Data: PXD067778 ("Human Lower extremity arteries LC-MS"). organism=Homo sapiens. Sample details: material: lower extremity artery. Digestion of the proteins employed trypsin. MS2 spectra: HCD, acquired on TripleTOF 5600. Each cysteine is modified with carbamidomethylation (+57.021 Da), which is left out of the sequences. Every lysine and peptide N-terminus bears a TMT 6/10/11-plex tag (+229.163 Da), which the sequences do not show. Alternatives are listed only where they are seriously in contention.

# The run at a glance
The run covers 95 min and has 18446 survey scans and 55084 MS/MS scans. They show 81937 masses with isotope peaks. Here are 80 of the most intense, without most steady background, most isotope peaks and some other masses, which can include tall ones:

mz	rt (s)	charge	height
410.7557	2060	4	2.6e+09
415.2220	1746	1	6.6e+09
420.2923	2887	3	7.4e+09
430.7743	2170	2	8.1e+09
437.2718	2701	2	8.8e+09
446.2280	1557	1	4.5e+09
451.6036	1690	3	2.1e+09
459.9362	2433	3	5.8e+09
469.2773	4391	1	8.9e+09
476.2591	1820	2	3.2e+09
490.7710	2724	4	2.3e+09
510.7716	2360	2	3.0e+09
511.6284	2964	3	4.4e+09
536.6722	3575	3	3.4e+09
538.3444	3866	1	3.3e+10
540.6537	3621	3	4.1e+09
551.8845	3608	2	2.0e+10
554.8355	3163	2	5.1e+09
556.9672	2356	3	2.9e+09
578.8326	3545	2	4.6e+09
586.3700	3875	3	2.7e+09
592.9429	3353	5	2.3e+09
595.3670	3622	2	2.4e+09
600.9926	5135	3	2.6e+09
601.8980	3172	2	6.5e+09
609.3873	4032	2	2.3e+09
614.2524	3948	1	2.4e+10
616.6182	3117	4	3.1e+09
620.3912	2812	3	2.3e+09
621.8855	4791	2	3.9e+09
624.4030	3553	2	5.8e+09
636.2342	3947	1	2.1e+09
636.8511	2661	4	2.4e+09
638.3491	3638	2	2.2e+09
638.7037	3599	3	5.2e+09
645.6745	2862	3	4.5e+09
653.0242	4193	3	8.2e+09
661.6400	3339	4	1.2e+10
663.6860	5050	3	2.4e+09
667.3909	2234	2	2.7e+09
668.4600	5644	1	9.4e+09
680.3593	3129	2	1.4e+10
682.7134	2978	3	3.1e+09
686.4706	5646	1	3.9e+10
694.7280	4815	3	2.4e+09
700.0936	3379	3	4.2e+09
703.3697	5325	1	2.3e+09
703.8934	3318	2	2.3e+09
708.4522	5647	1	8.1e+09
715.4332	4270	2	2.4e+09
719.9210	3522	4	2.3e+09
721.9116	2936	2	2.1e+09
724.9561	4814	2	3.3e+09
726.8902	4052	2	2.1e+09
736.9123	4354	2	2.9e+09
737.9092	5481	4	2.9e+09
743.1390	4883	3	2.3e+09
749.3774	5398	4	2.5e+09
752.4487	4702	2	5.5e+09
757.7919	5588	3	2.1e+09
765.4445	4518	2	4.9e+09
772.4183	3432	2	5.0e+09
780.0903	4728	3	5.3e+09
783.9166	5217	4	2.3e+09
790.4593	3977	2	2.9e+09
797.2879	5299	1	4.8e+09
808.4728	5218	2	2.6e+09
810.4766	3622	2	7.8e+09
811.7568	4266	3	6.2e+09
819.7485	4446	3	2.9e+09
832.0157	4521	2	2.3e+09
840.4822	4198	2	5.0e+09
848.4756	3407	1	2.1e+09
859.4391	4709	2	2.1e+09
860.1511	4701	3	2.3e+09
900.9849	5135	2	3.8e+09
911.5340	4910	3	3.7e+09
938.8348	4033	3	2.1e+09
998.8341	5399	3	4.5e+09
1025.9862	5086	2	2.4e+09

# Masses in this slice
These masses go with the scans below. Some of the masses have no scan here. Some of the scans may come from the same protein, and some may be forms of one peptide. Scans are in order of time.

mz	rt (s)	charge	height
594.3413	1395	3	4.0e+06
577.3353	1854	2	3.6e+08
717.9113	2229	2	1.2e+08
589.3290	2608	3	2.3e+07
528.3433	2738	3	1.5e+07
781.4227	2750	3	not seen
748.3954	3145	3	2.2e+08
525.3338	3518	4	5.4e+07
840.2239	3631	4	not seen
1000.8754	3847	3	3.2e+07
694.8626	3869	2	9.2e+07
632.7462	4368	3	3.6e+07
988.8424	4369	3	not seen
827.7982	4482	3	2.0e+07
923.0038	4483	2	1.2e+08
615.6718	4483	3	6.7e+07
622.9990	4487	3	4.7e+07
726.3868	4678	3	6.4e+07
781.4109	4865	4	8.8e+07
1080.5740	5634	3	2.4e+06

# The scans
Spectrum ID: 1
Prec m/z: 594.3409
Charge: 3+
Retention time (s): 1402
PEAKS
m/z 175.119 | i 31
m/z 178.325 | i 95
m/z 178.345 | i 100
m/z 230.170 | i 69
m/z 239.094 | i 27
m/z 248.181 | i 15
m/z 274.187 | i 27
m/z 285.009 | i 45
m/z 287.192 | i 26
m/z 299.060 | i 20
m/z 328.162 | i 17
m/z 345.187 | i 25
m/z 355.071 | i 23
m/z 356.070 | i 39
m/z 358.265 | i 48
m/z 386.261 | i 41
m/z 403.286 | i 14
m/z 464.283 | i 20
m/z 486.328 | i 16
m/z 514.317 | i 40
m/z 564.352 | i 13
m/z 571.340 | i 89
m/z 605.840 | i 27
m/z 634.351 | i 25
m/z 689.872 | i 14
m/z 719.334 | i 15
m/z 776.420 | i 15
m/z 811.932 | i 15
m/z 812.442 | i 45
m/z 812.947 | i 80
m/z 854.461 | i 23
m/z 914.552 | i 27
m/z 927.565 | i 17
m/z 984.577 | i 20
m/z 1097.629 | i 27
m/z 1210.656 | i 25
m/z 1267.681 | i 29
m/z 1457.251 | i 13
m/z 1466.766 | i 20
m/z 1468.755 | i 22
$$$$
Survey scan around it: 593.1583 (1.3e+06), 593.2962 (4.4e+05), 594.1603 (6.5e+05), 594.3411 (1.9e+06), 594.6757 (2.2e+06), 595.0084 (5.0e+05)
Explained peaks:
175.119  y(1) +R
345.187  y(3) +P(ox)G
927.565  y(7)
464.283  y(7)^2
984.577  y(8) +G
1097.629  y(9) +P(ox)
1210.656  y(10) +P(ox)
605.840  y(10)^2
1267.681  y(11) +G
634.351  y(11)^2
287.192  b(1) +G
386.261  b(2) +V
514.317  b(3) +Q
571.340  b(4) +G
854.461  b(7) +P(ox)P(ox)G
328.162  y(3)-NH3
689.872  y(12)-NH3^2
358.265  a(2)
486.328  a(3)
230.170  intact tag
Proposed peptides:
  GVQGP(ox)P(ox)GPAGKP(ox)GR [75%]

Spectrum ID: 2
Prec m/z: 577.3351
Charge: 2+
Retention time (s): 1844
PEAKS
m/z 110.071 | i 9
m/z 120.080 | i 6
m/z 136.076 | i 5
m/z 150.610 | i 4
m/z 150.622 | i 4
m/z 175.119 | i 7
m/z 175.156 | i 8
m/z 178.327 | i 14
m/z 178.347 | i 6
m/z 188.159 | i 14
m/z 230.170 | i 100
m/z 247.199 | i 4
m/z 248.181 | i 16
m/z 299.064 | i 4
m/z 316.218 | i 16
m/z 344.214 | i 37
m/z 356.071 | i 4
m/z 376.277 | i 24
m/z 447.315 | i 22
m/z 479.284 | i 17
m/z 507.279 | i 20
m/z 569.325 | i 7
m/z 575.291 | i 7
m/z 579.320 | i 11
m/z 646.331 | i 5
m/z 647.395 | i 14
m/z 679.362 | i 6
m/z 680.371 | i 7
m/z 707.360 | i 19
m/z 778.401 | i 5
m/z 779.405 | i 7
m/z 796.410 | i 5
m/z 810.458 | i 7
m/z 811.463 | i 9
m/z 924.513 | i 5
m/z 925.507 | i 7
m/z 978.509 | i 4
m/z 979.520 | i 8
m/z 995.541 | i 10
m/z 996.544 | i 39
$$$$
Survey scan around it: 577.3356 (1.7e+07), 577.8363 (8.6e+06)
Explained peaks:
376.277  y(1) +K
647.395  y(4) +AAE
810.458  y(5) +Y
344.214  b(2) +GG
507.279  b(3) +Y
778.401  b(6) +AAE
316.218  a(2)
479.284  a(3)
136.076  immonium Y
230.170  intact tag
Proposed peptides:
  GGYAAEK [35%]
  GGYAEAK [30%]
The order of two neighbouring residues is in doubt.

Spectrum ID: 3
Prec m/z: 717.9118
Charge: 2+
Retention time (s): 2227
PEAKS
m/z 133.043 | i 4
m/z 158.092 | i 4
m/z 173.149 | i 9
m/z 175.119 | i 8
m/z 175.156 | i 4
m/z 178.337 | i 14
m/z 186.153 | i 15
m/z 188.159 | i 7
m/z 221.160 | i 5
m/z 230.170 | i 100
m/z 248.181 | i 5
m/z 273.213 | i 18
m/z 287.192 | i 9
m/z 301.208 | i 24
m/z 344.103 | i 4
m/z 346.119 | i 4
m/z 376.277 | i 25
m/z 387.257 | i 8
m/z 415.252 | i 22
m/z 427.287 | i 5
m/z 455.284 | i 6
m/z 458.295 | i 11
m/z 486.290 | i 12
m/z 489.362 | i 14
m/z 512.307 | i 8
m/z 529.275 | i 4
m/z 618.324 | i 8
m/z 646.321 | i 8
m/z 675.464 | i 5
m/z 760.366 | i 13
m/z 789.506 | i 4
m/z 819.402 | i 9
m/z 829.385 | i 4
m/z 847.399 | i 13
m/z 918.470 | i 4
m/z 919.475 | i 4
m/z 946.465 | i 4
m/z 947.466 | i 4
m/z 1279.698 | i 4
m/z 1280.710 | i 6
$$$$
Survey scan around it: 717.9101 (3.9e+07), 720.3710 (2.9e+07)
Explained peaks:
376.277  y(1) +K
489.362  y(2) +I
675.464  y(4) +SV
789.506  y(5) +N
301.208  b(1) +A
415.252  b(2) +N
486.290  b(3) +A
646.321  b(4) +C
760.366  b(5) +N
847.399  b(6) +S
946.465  b(7) +V
829.385  b(6)-H2O
273.213  a(1)
387.257  a(2)
458.295  a(3)
618.324  a(4)
819.402  a(6)
918.470  a(7)
346.119  internal NAC
133.043  immonium C(cam)
230.170  intact tag
919.475  a(7) isotope
947.466  b(7) isotope
Proposed peptides:
  ANACNSVIK [99%]

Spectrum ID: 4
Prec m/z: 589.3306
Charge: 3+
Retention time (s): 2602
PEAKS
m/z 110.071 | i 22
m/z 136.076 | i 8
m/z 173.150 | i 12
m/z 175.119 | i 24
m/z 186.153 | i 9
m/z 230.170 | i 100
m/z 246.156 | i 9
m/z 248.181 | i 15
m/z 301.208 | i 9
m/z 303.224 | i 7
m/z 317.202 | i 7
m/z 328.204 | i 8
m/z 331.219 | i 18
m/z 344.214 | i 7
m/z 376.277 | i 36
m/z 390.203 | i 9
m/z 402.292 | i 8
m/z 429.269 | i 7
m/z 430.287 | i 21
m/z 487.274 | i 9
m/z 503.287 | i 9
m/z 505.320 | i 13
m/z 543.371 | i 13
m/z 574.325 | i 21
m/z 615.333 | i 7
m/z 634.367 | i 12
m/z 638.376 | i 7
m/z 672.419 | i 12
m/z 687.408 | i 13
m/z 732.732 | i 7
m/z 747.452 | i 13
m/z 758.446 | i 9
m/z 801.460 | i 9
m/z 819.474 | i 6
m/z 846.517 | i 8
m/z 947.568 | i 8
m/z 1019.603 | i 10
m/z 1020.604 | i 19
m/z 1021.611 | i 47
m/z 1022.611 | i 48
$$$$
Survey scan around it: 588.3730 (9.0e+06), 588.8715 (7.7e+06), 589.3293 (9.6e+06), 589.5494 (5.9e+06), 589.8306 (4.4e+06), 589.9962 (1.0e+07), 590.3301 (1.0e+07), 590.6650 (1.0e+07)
Explained peaks:
175.119  y(1) +R
331.219  y(2) +R
328.204  y(5)^2 +NPL
390.203  b(1) +C
503.287  b(2) +L
574.325  b(3) +A
687.408  b(4) +L
758.446  b(5) +A
638.376  y(5)-NH3
110.071  immonium H
230.170  intact tag
Proposed peptides:
  CLALATHDNPLRR [99%]

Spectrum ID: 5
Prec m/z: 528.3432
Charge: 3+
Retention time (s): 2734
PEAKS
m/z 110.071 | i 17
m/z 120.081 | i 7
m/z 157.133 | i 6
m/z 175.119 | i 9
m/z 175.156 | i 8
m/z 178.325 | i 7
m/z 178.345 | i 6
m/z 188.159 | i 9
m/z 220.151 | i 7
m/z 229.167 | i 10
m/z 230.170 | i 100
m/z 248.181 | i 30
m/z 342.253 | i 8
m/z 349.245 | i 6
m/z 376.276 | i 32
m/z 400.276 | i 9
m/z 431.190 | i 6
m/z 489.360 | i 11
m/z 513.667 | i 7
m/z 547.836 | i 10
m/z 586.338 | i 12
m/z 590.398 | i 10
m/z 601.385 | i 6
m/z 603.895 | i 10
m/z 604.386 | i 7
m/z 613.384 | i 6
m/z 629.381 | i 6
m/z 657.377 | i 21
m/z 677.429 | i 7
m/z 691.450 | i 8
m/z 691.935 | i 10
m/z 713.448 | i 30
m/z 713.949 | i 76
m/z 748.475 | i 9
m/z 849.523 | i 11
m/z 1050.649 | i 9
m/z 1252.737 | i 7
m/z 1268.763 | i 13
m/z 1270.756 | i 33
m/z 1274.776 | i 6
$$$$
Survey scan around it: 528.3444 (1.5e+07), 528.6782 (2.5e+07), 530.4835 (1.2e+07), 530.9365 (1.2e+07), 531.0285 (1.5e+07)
Explained peaks:
376.276  y(1) +K
489.360  y(2) +L
590.398  y(3) +T
691.450  y(4) +T
748.475  y(5) +G
849.523  y(6) +T
603.895  y(7)^2 +K
547.836  b(6)^2
604.386  b(7)^2 +L
349.245  a(1)
120.081  immonium F
230.170  intact tag
Proposed peptides:
  FKTGTTLK [99%]

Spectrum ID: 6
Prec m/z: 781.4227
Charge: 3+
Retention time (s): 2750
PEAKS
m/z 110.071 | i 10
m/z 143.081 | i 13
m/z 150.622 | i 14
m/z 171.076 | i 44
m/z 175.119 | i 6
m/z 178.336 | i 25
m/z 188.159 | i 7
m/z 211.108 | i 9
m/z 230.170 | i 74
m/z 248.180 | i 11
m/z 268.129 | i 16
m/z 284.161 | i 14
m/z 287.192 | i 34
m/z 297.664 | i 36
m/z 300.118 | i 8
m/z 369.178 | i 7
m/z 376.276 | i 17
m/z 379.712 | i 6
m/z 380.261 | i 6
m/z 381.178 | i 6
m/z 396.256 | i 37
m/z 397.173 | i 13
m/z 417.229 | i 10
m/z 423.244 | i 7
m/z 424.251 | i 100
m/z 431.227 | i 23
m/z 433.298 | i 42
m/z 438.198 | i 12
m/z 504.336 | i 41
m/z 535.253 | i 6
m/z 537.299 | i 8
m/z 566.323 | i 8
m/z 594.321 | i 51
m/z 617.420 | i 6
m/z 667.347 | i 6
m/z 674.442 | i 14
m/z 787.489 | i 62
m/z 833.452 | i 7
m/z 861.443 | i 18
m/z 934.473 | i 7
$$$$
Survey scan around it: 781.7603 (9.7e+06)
Explained peaks:
376.276  y(1) +K
433.298  y(2) +G
504.336  y(3) +A
617.420  y(4) +L
674.442  y(5) +G
787.489  y(6) +P(ox)
287.192  b(1) +G
424.251  b(2) +H
537.299  b(3) +P(ox)
594.321  b(4) +G
297.664  b(4)^2
861.443  b(7) +PP(ox)G
431.227  b(7)^2
396.256  a(2)
566.323  a(4)
833.452  a(7)
143.081  internal P(ox)G-CO
171.076  internal P(ox)G
211.108  internal PP(ox)
268.129  internal P(ox)GP
284.161  internal GLP(ox)
300.118  internal P(ox)GE
381.178  internal P(ox)GPP(ox)
397.173  internal PP(ox)GE
438.198  internal P(ox)GPP(ox)G
535.253  internal P(ox)GPP(ox)GP
110.071  immonium H
230.170  intact tag
Proposed peptides:
  GHP(ox)GPP(ox)GPP(ox)GEQGLP(ox)GLAGK [65%]

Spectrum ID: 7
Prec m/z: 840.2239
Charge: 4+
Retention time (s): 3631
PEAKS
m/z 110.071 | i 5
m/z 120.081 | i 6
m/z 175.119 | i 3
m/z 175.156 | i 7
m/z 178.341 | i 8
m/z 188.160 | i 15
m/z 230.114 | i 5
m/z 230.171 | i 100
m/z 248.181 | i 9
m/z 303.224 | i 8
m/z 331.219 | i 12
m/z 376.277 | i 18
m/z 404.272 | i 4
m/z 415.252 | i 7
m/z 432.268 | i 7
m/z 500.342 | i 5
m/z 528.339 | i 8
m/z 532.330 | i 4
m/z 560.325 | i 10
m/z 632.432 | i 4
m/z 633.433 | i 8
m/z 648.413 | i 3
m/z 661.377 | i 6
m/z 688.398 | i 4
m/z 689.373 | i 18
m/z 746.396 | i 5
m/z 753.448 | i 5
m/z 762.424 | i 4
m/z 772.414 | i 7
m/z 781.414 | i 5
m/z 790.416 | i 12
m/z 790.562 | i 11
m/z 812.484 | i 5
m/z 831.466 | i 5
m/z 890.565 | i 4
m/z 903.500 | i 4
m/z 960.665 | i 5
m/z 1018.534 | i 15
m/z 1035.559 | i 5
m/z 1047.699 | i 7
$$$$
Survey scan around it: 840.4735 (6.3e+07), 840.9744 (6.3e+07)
Explained peaks:
376.277  y(1) +K
790.562  y(3) +GK
960.665  y(5) +GI
1047.699  y(6) +S
648.413  y(8)^2 +TF
331.219  b(1) +T
432.268  b(2) +T
560.325  b(3) +Q
689.373  b(4) +E
790.416  b(5) +T
903.500  b(6) +I
1018.534  b(7) +D
688.398  b(8)^2 +K
831.466  b(11)^2 +TAN
772.414  b(5)-H2O
303.224  a(1)
404.272  a(2)
532.330  a(3)
661.377  a(4)
762.424  a(5)
230.114  internal TQ
120.081  immonium F
230.171  intact tag
Proposed peptides:
  TTQETIDKTANQASDTFSGIGKK [99%]

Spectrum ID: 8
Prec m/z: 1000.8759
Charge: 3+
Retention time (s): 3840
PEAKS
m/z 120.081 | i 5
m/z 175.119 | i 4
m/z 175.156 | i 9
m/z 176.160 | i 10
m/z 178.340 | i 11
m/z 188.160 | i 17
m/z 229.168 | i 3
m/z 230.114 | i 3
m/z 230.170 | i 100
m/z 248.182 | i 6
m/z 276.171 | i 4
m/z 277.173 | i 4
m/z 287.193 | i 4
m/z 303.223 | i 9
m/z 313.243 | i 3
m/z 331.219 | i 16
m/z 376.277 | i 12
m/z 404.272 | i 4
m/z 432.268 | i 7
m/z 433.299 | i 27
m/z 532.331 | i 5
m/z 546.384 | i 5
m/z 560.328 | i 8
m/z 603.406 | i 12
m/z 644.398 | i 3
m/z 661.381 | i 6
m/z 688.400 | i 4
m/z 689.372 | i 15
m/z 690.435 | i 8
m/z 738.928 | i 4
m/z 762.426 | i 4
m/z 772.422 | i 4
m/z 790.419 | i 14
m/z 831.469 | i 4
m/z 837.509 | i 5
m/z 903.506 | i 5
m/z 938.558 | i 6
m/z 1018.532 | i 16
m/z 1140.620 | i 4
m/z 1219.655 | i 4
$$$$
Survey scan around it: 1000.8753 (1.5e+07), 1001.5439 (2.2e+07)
Against scan 7, this peptide measures about 357.26 Da lighter. Recurring here: scan 7's b(3), b(4), b(5), b(6), b(7), b(8)^2, b(11)^2 and y(1). Moved by the same mass: that scan's y(3) to 433.299 (y(2) here), y(5) to 603.406 (y(4) here), y(6) to 690.435 (y(5) here).
Explained peaks:
376.277  y(1) +K
433.299  y(2) +G
546.384  y(3) +I
603.406  y(4) +G
690.435  y(5) +S
837.509  y(6) +F
938.558  y(7) +T
1140.620  y(9) +SD
331.219  b(1) +T
432.268  b(2) +T
560.328  b(3) +Q
689.372  b(4) +E
790.419  b(5) +T
903.506  b(6) +I
1018.532  b(7) +D
688.400  b(8)^2 +K
738.928  b(9)^2 +T
831.469  b(11)^2 +AN
303.223  a(1)
404.272  a(2)
532.331  a(3)
661.381  a(4)
762.426  a(5)
230.114  internal TQ
644.398  internal KTAN
120.081  immonium F
230.170  intact tag
Proposed peptides:
  TTQETIDKTANQASDTFSGIGK [99%]

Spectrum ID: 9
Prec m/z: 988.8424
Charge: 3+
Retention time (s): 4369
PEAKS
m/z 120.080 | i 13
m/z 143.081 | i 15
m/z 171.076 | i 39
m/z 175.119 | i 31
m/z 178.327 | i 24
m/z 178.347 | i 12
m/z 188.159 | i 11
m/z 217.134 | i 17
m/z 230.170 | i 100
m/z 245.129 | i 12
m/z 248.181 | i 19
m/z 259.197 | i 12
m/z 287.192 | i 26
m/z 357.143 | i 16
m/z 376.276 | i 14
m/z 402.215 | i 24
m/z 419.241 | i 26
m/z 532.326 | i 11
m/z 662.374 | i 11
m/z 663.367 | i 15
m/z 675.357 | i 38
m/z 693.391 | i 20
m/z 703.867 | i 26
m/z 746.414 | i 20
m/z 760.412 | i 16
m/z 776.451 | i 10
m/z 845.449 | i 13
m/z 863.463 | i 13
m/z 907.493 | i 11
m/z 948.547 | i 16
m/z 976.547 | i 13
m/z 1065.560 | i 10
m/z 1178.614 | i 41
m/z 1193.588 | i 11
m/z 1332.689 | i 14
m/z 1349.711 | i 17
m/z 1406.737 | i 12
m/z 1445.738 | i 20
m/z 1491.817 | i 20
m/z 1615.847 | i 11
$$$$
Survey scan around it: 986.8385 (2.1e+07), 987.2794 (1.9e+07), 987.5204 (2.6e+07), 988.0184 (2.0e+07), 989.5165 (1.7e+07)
Explained peaks:
175.119  y(1) +R
419.241  y(3) +PF
532.326  y(4) +L
663.367  y(5) +M
776.451  y(6) +L
907.493  y(7) +M
1065.560  y(9) +GT
1178.614  y(10) +P(ox)
1332.689  y(12) +GP
1445.738  y(13) +P(ox)
1615.847  y(15) +GL
287.192  b(1) +G
1349.711  b(12)
675.357  b(12)^2
1406.737  b(13) +G
703.867  b(13)^2
760.412  b(14)^2 +L
845.449  b(16)^2 +P(ox)G
402.215  y(3)-NH3
693.391  b(5)-NH3
863.463  b(7)-NH3
976.547  b(8)-NH3
259.197  a(1)
143.081  internal P(ox)G-CO
171.076  internal P(ox)G
217.134  internal PF-CO
245.129  internal PF
357.143  internal P(ox)GAD
120.080  immonium F
230.170  intact tag
Proposed peptides:
  GPP(ox)GRP(ox)GLP(ox)GADGLP(ox)GPP(ox)GTMLMLPFR [35%]

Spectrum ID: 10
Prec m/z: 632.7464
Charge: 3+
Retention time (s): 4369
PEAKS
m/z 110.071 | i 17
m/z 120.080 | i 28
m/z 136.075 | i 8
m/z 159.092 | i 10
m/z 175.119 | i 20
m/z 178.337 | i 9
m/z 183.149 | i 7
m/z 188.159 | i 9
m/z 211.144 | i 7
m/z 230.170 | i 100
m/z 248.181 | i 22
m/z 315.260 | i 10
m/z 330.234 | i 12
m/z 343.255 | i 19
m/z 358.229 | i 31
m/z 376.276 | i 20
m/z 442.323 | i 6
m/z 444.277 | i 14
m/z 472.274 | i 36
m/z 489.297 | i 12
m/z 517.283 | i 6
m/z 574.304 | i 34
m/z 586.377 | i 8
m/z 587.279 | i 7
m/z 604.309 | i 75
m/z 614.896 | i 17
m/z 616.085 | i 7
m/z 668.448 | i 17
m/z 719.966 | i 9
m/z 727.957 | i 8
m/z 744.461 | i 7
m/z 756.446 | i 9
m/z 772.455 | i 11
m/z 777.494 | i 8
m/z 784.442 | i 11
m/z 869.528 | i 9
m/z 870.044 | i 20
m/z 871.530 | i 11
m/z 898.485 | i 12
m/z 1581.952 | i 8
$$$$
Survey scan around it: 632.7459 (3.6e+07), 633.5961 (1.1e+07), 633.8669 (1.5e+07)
Explained peaks:
175.119  y(1) +R
668.448  y(6)
727.957  y(11)^2
777.494  y(12)^2 +V
343.255  b(1) +L
442.323  b(2) +V
586.377  b(4) +SG
772.455  b(5) +W
871.530  b(6) +V
614.896  b(7)^2 +K
719.966  b(9)^2 +PI
315.260  a(1)
744.461  a(5)
159.092  immonium W
230.170  intact tag
Proposed peptides:
  LVSGWVKPIIIGR [99%]

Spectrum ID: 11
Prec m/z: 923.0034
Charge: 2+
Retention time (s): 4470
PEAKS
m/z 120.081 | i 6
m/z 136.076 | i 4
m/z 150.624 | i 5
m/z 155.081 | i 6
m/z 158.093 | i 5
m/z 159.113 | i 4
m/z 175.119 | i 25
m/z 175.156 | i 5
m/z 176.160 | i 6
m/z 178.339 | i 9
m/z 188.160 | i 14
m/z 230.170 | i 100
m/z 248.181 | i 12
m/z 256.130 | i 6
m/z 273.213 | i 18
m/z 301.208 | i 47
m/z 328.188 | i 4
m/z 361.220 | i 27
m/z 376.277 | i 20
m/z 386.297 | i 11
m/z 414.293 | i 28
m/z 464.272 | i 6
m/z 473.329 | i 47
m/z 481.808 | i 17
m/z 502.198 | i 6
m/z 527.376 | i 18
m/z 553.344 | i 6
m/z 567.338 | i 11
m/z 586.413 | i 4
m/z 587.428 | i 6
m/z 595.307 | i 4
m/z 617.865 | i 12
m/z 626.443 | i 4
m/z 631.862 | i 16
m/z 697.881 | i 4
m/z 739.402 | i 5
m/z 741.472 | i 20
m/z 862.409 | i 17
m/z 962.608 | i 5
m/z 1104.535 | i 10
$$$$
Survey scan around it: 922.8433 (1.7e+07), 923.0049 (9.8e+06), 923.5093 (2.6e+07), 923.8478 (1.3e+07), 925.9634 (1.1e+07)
Explained peaks:
175.119  y(1) +R
361.220  y(3) +SV
862.409  y(8)
1104.535  y(10) +LE
301.208  b(1) +A
414.293  b(2) +I
527.376  b(3) +L
626.443  b(4) +V
741.472  b(5) +D
158.093  y(1)-NH3
273.213  a(1)
386.297  a(2)
256.130  internal PGT
328.188  internal LVD
502.198  internal PGTMD
230.170  intact tag
Proposed peptides:
  AILVDLEPGTMDSVR [99%]

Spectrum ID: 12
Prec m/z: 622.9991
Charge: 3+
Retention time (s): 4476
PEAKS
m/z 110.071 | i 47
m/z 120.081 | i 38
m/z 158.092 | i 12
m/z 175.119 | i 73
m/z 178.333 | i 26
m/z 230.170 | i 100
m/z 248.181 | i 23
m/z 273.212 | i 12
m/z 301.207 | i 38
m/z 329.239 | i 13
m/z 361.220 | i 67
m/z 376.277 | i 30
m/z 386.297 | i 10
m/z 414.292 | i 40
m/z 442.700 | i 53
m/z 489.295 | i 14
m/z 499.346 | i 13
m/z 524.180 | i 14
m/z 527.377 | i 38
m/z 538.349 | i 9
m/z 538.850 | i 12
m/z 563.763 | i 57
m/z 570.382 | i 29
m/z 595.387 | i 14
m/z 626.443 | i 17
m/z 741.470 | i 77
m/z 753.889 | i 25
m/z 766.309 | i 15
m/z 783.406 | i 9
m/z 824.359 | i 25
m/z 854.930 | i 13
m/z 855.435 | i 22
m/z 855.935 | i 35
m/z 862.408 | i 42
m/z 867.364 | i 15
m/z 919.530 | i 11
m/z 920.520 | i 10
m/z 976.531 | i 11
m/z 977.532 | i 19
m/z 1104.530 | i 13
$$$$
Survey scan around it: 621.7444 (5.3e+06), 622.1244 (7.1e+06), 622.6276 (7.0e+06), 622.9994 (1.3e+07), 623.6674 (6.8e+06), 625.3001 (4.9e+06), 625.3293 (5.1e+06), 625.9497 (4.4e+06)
Against scan 11, this peptide measures about 21.98 Da heavier. The peaks in common include that scan's b(1), b(2), b(3), b(4), b(5), y(1) and y(3).
Explained peaks:
175.119  y(1) +R
361.220  y(3) +SV
442.700  y(8)^2
563.763  y(10)^2 +LE
301.207  b(1) +A
414.292  b(2) +I
527.377  b(3) +L
626.443  b(4) +V
741.470  b(5) +D
158.092  y(1)-NH3
867.364  y(8)-NH3
273.212  a(1)
386.297  a(2)
524.180  internal PGTMD(na)
230.170  intact tag
Proposed peptides:
  AILVDLEPGTMDSVR, carrying a sodium ion in place of a proton (+21.982 Da) at an undetermined site [90%]

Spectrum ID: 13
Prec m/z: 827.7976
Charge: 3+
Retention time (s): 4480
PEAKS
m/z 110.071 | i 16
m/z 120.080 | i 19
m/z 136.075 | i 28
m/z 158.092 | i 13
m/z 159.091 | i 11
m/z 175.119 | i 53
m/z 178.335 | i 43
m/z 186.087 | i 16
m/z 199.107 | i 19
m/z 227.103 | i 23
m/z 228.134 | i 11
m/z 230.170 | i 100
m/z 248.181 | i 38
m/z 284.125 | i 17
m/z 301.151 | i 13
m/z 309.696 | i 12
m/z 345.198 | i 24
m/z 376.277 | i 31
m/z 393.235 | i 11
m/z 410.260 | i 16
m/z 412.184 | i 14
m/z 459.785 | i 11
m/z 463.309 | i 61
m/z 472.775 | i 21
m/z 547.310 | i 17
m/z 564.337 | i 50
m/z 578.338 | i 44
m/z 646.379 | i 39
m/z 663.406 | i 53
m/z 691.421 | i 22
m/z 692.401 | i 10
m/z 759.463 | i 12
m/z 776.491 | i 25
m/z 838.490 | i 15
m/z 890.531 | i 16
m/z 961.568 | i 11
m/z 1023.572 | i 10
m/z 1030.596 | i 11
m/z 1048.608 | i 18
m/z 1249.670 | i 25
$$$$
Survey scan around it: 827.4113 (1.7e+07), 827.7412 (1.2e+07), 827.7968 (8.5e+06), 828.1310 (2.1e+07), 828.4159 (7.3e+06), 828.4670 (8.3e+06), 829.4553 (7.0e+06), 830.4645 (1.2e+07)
Explained peaks:
376.277  y(1) +K
463.309  y(2) +S
578.338  y(3) +D
691.421  y(4) +I
838.490  y(5) +F
1023.572  y(7) +GQ
1249.670  y(9) +PE
393.235  b(1) +Y
663.406  b(3) +R(cit)I
776.491  b(4) +L
890.531  b(5) +N
961.568  b(6) +A
1048.608  b(7) +S
646.379  b(3)-NH3
759.463  b(4)-NH3
472.775  b(6)-NH3^2
1030.596  b(7)-H2O
158.092  internal NA-CO
186.087  internal NA
199.107  internal PE-CO
227.103  internal PE
228.134  internal LN
284.125  internal PEG
412.184  internal PEGQ
120.080  immonium F
136.075  immonium Y
230.170  intact tag
Proposed peptides:
  YR(cit)ILNASAIPEGQFIDSK [90%]

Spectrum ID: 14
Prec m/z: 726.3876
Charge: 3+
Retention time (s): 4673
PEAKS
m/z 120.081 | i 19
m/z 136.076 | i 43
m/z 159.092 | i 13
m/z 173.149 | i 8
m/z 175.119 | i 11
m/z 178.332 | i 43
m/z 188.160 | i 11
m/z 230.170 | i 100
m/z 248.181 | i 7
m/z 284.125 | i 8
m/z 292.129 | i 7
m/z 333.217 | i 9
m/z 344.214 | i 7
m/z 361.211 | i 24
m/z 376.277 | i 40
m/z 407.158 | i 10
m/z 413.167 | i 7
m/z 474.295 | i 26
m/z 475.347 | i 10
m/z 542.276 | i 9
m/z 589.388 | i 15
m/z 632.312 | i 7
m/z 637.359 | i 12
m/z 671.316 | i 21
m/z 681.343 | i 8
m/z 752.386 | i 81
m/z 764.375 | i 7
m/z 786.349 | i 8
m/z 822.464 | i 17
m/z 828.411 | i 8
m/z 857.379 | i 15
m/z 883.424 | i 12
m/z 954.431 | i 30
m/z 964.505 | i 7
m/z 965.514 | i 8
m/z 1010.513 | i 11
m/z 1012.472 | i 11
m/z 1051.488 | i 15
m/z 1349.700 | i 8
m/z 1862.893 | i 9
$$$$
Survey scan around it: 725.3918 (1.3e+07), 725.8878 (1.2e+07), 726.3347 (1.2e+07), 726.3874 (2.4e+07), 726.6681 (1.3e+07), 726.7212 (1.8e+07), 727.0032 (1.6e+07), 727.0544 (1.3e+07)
Explained peaks:
376.277  y(1) +K
475.347  y(2) +V
589.388  y(3) +N
344.214  b(1) +N
681.343  b(4) +SSY
828.411  b(5) +F
120.081  immonium F
136.076  immonium Y
159.092  immonium W
230.170  intact tag
Proposed peptides:
  NSSYFVEWIPNNVK and a sodium ion in place of a proton (+21.982 Da), position not fixed by the fragments [40%]

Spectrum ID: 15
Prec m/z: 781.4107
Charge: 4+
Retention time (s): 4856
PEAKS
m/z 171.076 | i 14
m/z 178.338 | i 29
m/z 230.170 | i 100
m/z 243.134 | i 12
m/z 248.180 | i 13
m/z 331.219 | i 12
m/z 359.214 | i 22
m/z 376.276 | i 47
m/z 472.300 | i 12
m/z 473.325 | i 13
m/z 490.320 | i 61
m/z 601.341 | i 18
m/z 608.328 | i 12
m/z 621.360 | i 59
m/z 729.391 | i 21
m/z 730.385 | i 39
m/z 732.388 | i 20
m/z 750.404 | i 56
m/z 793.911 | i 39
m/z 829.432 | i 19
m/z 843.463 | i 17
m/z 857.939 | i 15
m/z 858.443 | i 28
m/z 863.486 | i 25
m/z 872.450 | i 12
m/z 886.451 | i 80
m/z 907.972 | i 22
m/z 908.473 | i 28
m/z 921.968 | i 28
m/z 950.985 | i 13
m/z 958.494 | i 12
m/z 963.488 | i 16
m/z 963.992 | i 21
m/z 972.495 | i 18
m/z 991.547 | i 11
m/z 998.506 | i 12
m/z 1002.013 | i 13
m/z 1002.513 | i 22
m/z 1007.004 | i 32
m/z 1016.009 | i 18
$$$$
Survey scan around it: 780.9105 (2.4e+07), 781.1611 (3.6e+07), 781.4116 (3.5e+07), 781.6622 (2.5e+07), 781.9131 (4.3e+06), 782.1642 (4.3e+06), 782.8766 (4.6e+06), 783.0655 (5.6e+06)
Explained peaks:
376.276  y(1) +K
490.320  y(2) +N
621.360  y(3) +M
750.404  y(4) +E
863.486  y(5) +I
991.547  y(6) +Q
359.214  b(1) +E
472.300  b(2) +L
601.341  b(3) +E
730.385  b(4) +E
843.463  b(5) +I
608.328  b(8)^2 +SER
729.391  b(10)^2 +LE
793.911  b(11)^2 +E
829.432  b(12)^2 +A
732.388  y(4)-H2O
331.219  a(1)
243.134  internal LE
230.170  intact tag
Proposed peptides:
  ELEEISERLEEASGATSAQIEMNK [90%]

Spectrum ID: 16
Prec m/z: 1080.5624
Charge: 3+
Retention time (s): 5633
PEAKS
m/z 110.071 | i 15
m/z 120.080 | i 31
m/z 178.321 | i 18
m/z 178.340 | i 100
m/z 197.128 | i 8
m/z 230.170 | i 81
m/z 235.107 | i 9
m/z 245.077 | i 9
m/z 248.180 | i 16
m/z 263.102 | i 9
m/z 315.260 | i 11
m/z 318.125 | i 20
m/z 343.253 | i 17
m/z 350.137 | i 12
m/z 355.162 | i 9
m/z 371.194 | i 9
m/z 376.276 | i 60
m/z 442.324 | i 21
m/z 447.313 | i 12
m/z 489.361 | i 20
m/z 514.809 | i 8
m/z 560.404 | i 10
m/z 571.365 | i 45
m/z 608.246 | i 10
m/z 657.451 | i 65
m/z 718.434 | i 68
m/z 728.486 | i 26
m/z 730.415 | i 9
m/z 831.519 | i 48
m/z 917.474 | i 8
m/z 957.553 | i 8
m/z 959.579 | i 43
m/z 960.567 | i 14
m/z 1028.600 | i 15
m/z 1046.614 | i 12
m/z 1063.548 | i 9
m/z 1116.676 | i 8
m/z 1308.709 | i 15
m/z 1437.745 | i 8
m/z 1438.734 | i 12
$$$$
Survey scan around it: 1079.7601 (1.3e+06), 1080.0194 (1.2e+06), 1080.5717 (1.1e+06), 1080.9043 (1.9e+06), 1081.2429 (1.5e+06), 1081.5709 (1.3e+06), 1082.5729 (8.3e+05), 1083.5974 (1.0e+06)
Explained peaks:
376.276  y(1) +K
489.361  y(2) +L
560.404  y(3) +A
657.451  y(4) +P
728.486  y(5) +A
957.553  y(7) +ND
343.253  b(1) +I
442.324  b(2) +V
571.365  b(3) +E
718.434  b(4) +F
831.519  b(5) +L
959.579  b(6) +Q
1046.614  b(7) +S
1308.709  b(9) +FD
1437.745  b(10) +E
1028.600  b(7)-H2O
315.260  a(1)
235.107  internal SF
245.077  internal DE
263.102  internal FD
350.137  internal SFD
355.162  internal DAPA
120.080  immonium F
230.170  intact tag
Proposed peptides:
  IVEFLQSFDEITAMTGDGVNDAPALK [90%]

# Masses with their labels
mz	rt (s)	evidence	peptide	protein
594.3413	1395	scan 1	GVQGP(ox)P(ox)GPAGKP(ox)GR (uncertain)	COL5A1, if the peptide is right
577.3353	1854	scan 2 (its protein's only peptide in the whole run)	GGYAAEK (only a guess)	DNAAF1, if the peptide is right (rests on one peptide)
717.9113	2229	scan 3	ANACNSVIK	ATP2A2
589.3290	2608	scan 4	CLALATHDNPLRR	ATP2A2
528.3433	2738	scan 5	FKTGTTLK	C4BPA
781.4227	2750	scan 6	GHP(ox)GPP(ox)GPP(ox)GEQGLP(ox)GLAGK (uncertain)	COL5A1, if the peptide is right
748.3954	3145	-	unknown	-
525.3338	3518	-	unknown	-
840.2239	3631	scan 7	TTQETIDKTANQASDTFSGIGKK	ADIRF
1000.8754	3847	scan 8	TTQETIDKTANQASDTFSGIGK	ADIRF
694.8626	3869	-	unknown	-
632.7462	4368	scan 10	LVSGWVKPIIIGR	IDH1
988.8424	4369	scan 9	GPP(ox)GRP(ox)GLP(ox)GADGLP(ox)GPP(ox)GTMLMLPFR (only a guess)	COL5A1 (or a close relative), if the peptide is right
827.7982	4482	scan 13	YR(cit)ILNASAIPEGQFIDSK	MYH13
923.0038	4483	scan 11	AILVDLEPGTMDSVR	TUBB (or a close relative)
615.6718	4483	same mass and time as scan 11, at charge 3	AILVDLEPGTMDSVR	TUBB (or a close relative)
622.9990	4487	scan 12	AILVDLEPGTMDSVR with a sodium ion in place of a proton (+21.982 Da); the site is not settled	TUBB (or a close relative)
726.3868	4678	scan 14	NSSYFVEWIPNNVK and a sodium ion in place of a proton (+21.982 Da), position not fixed by the fragments (only a guess)	TUBB (or a close relative), if the peptide is right
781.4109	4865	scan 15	ELEEISERLEEASGATSAQIEMNK	MYH13
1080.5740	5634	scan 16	IVEFLQSFDEITAMTGDGVNDAPALK	ATP2A2

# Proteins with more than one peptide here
- Scans 3, 4 and 16: 3 peptides of Sarcoplasmic/endoplasmic reticulum calcium ATPase 2 (ATP2A2, P16615). These scans cover residues 468-476, 560-572 and 686-711 of its 1042 residues.
- Scans 7 and 8: 2 peptides of Adipogenesis regulatory factor (ADIRF, Q15847). These scans cover residues 49-71 of its 76 residues.
- Scans 13 and 15: 2 peptides of Myosin-13 (MYH13, Q9UKX3). These scans cover residues 726-743 and 1146-1169 of its 1938 residues.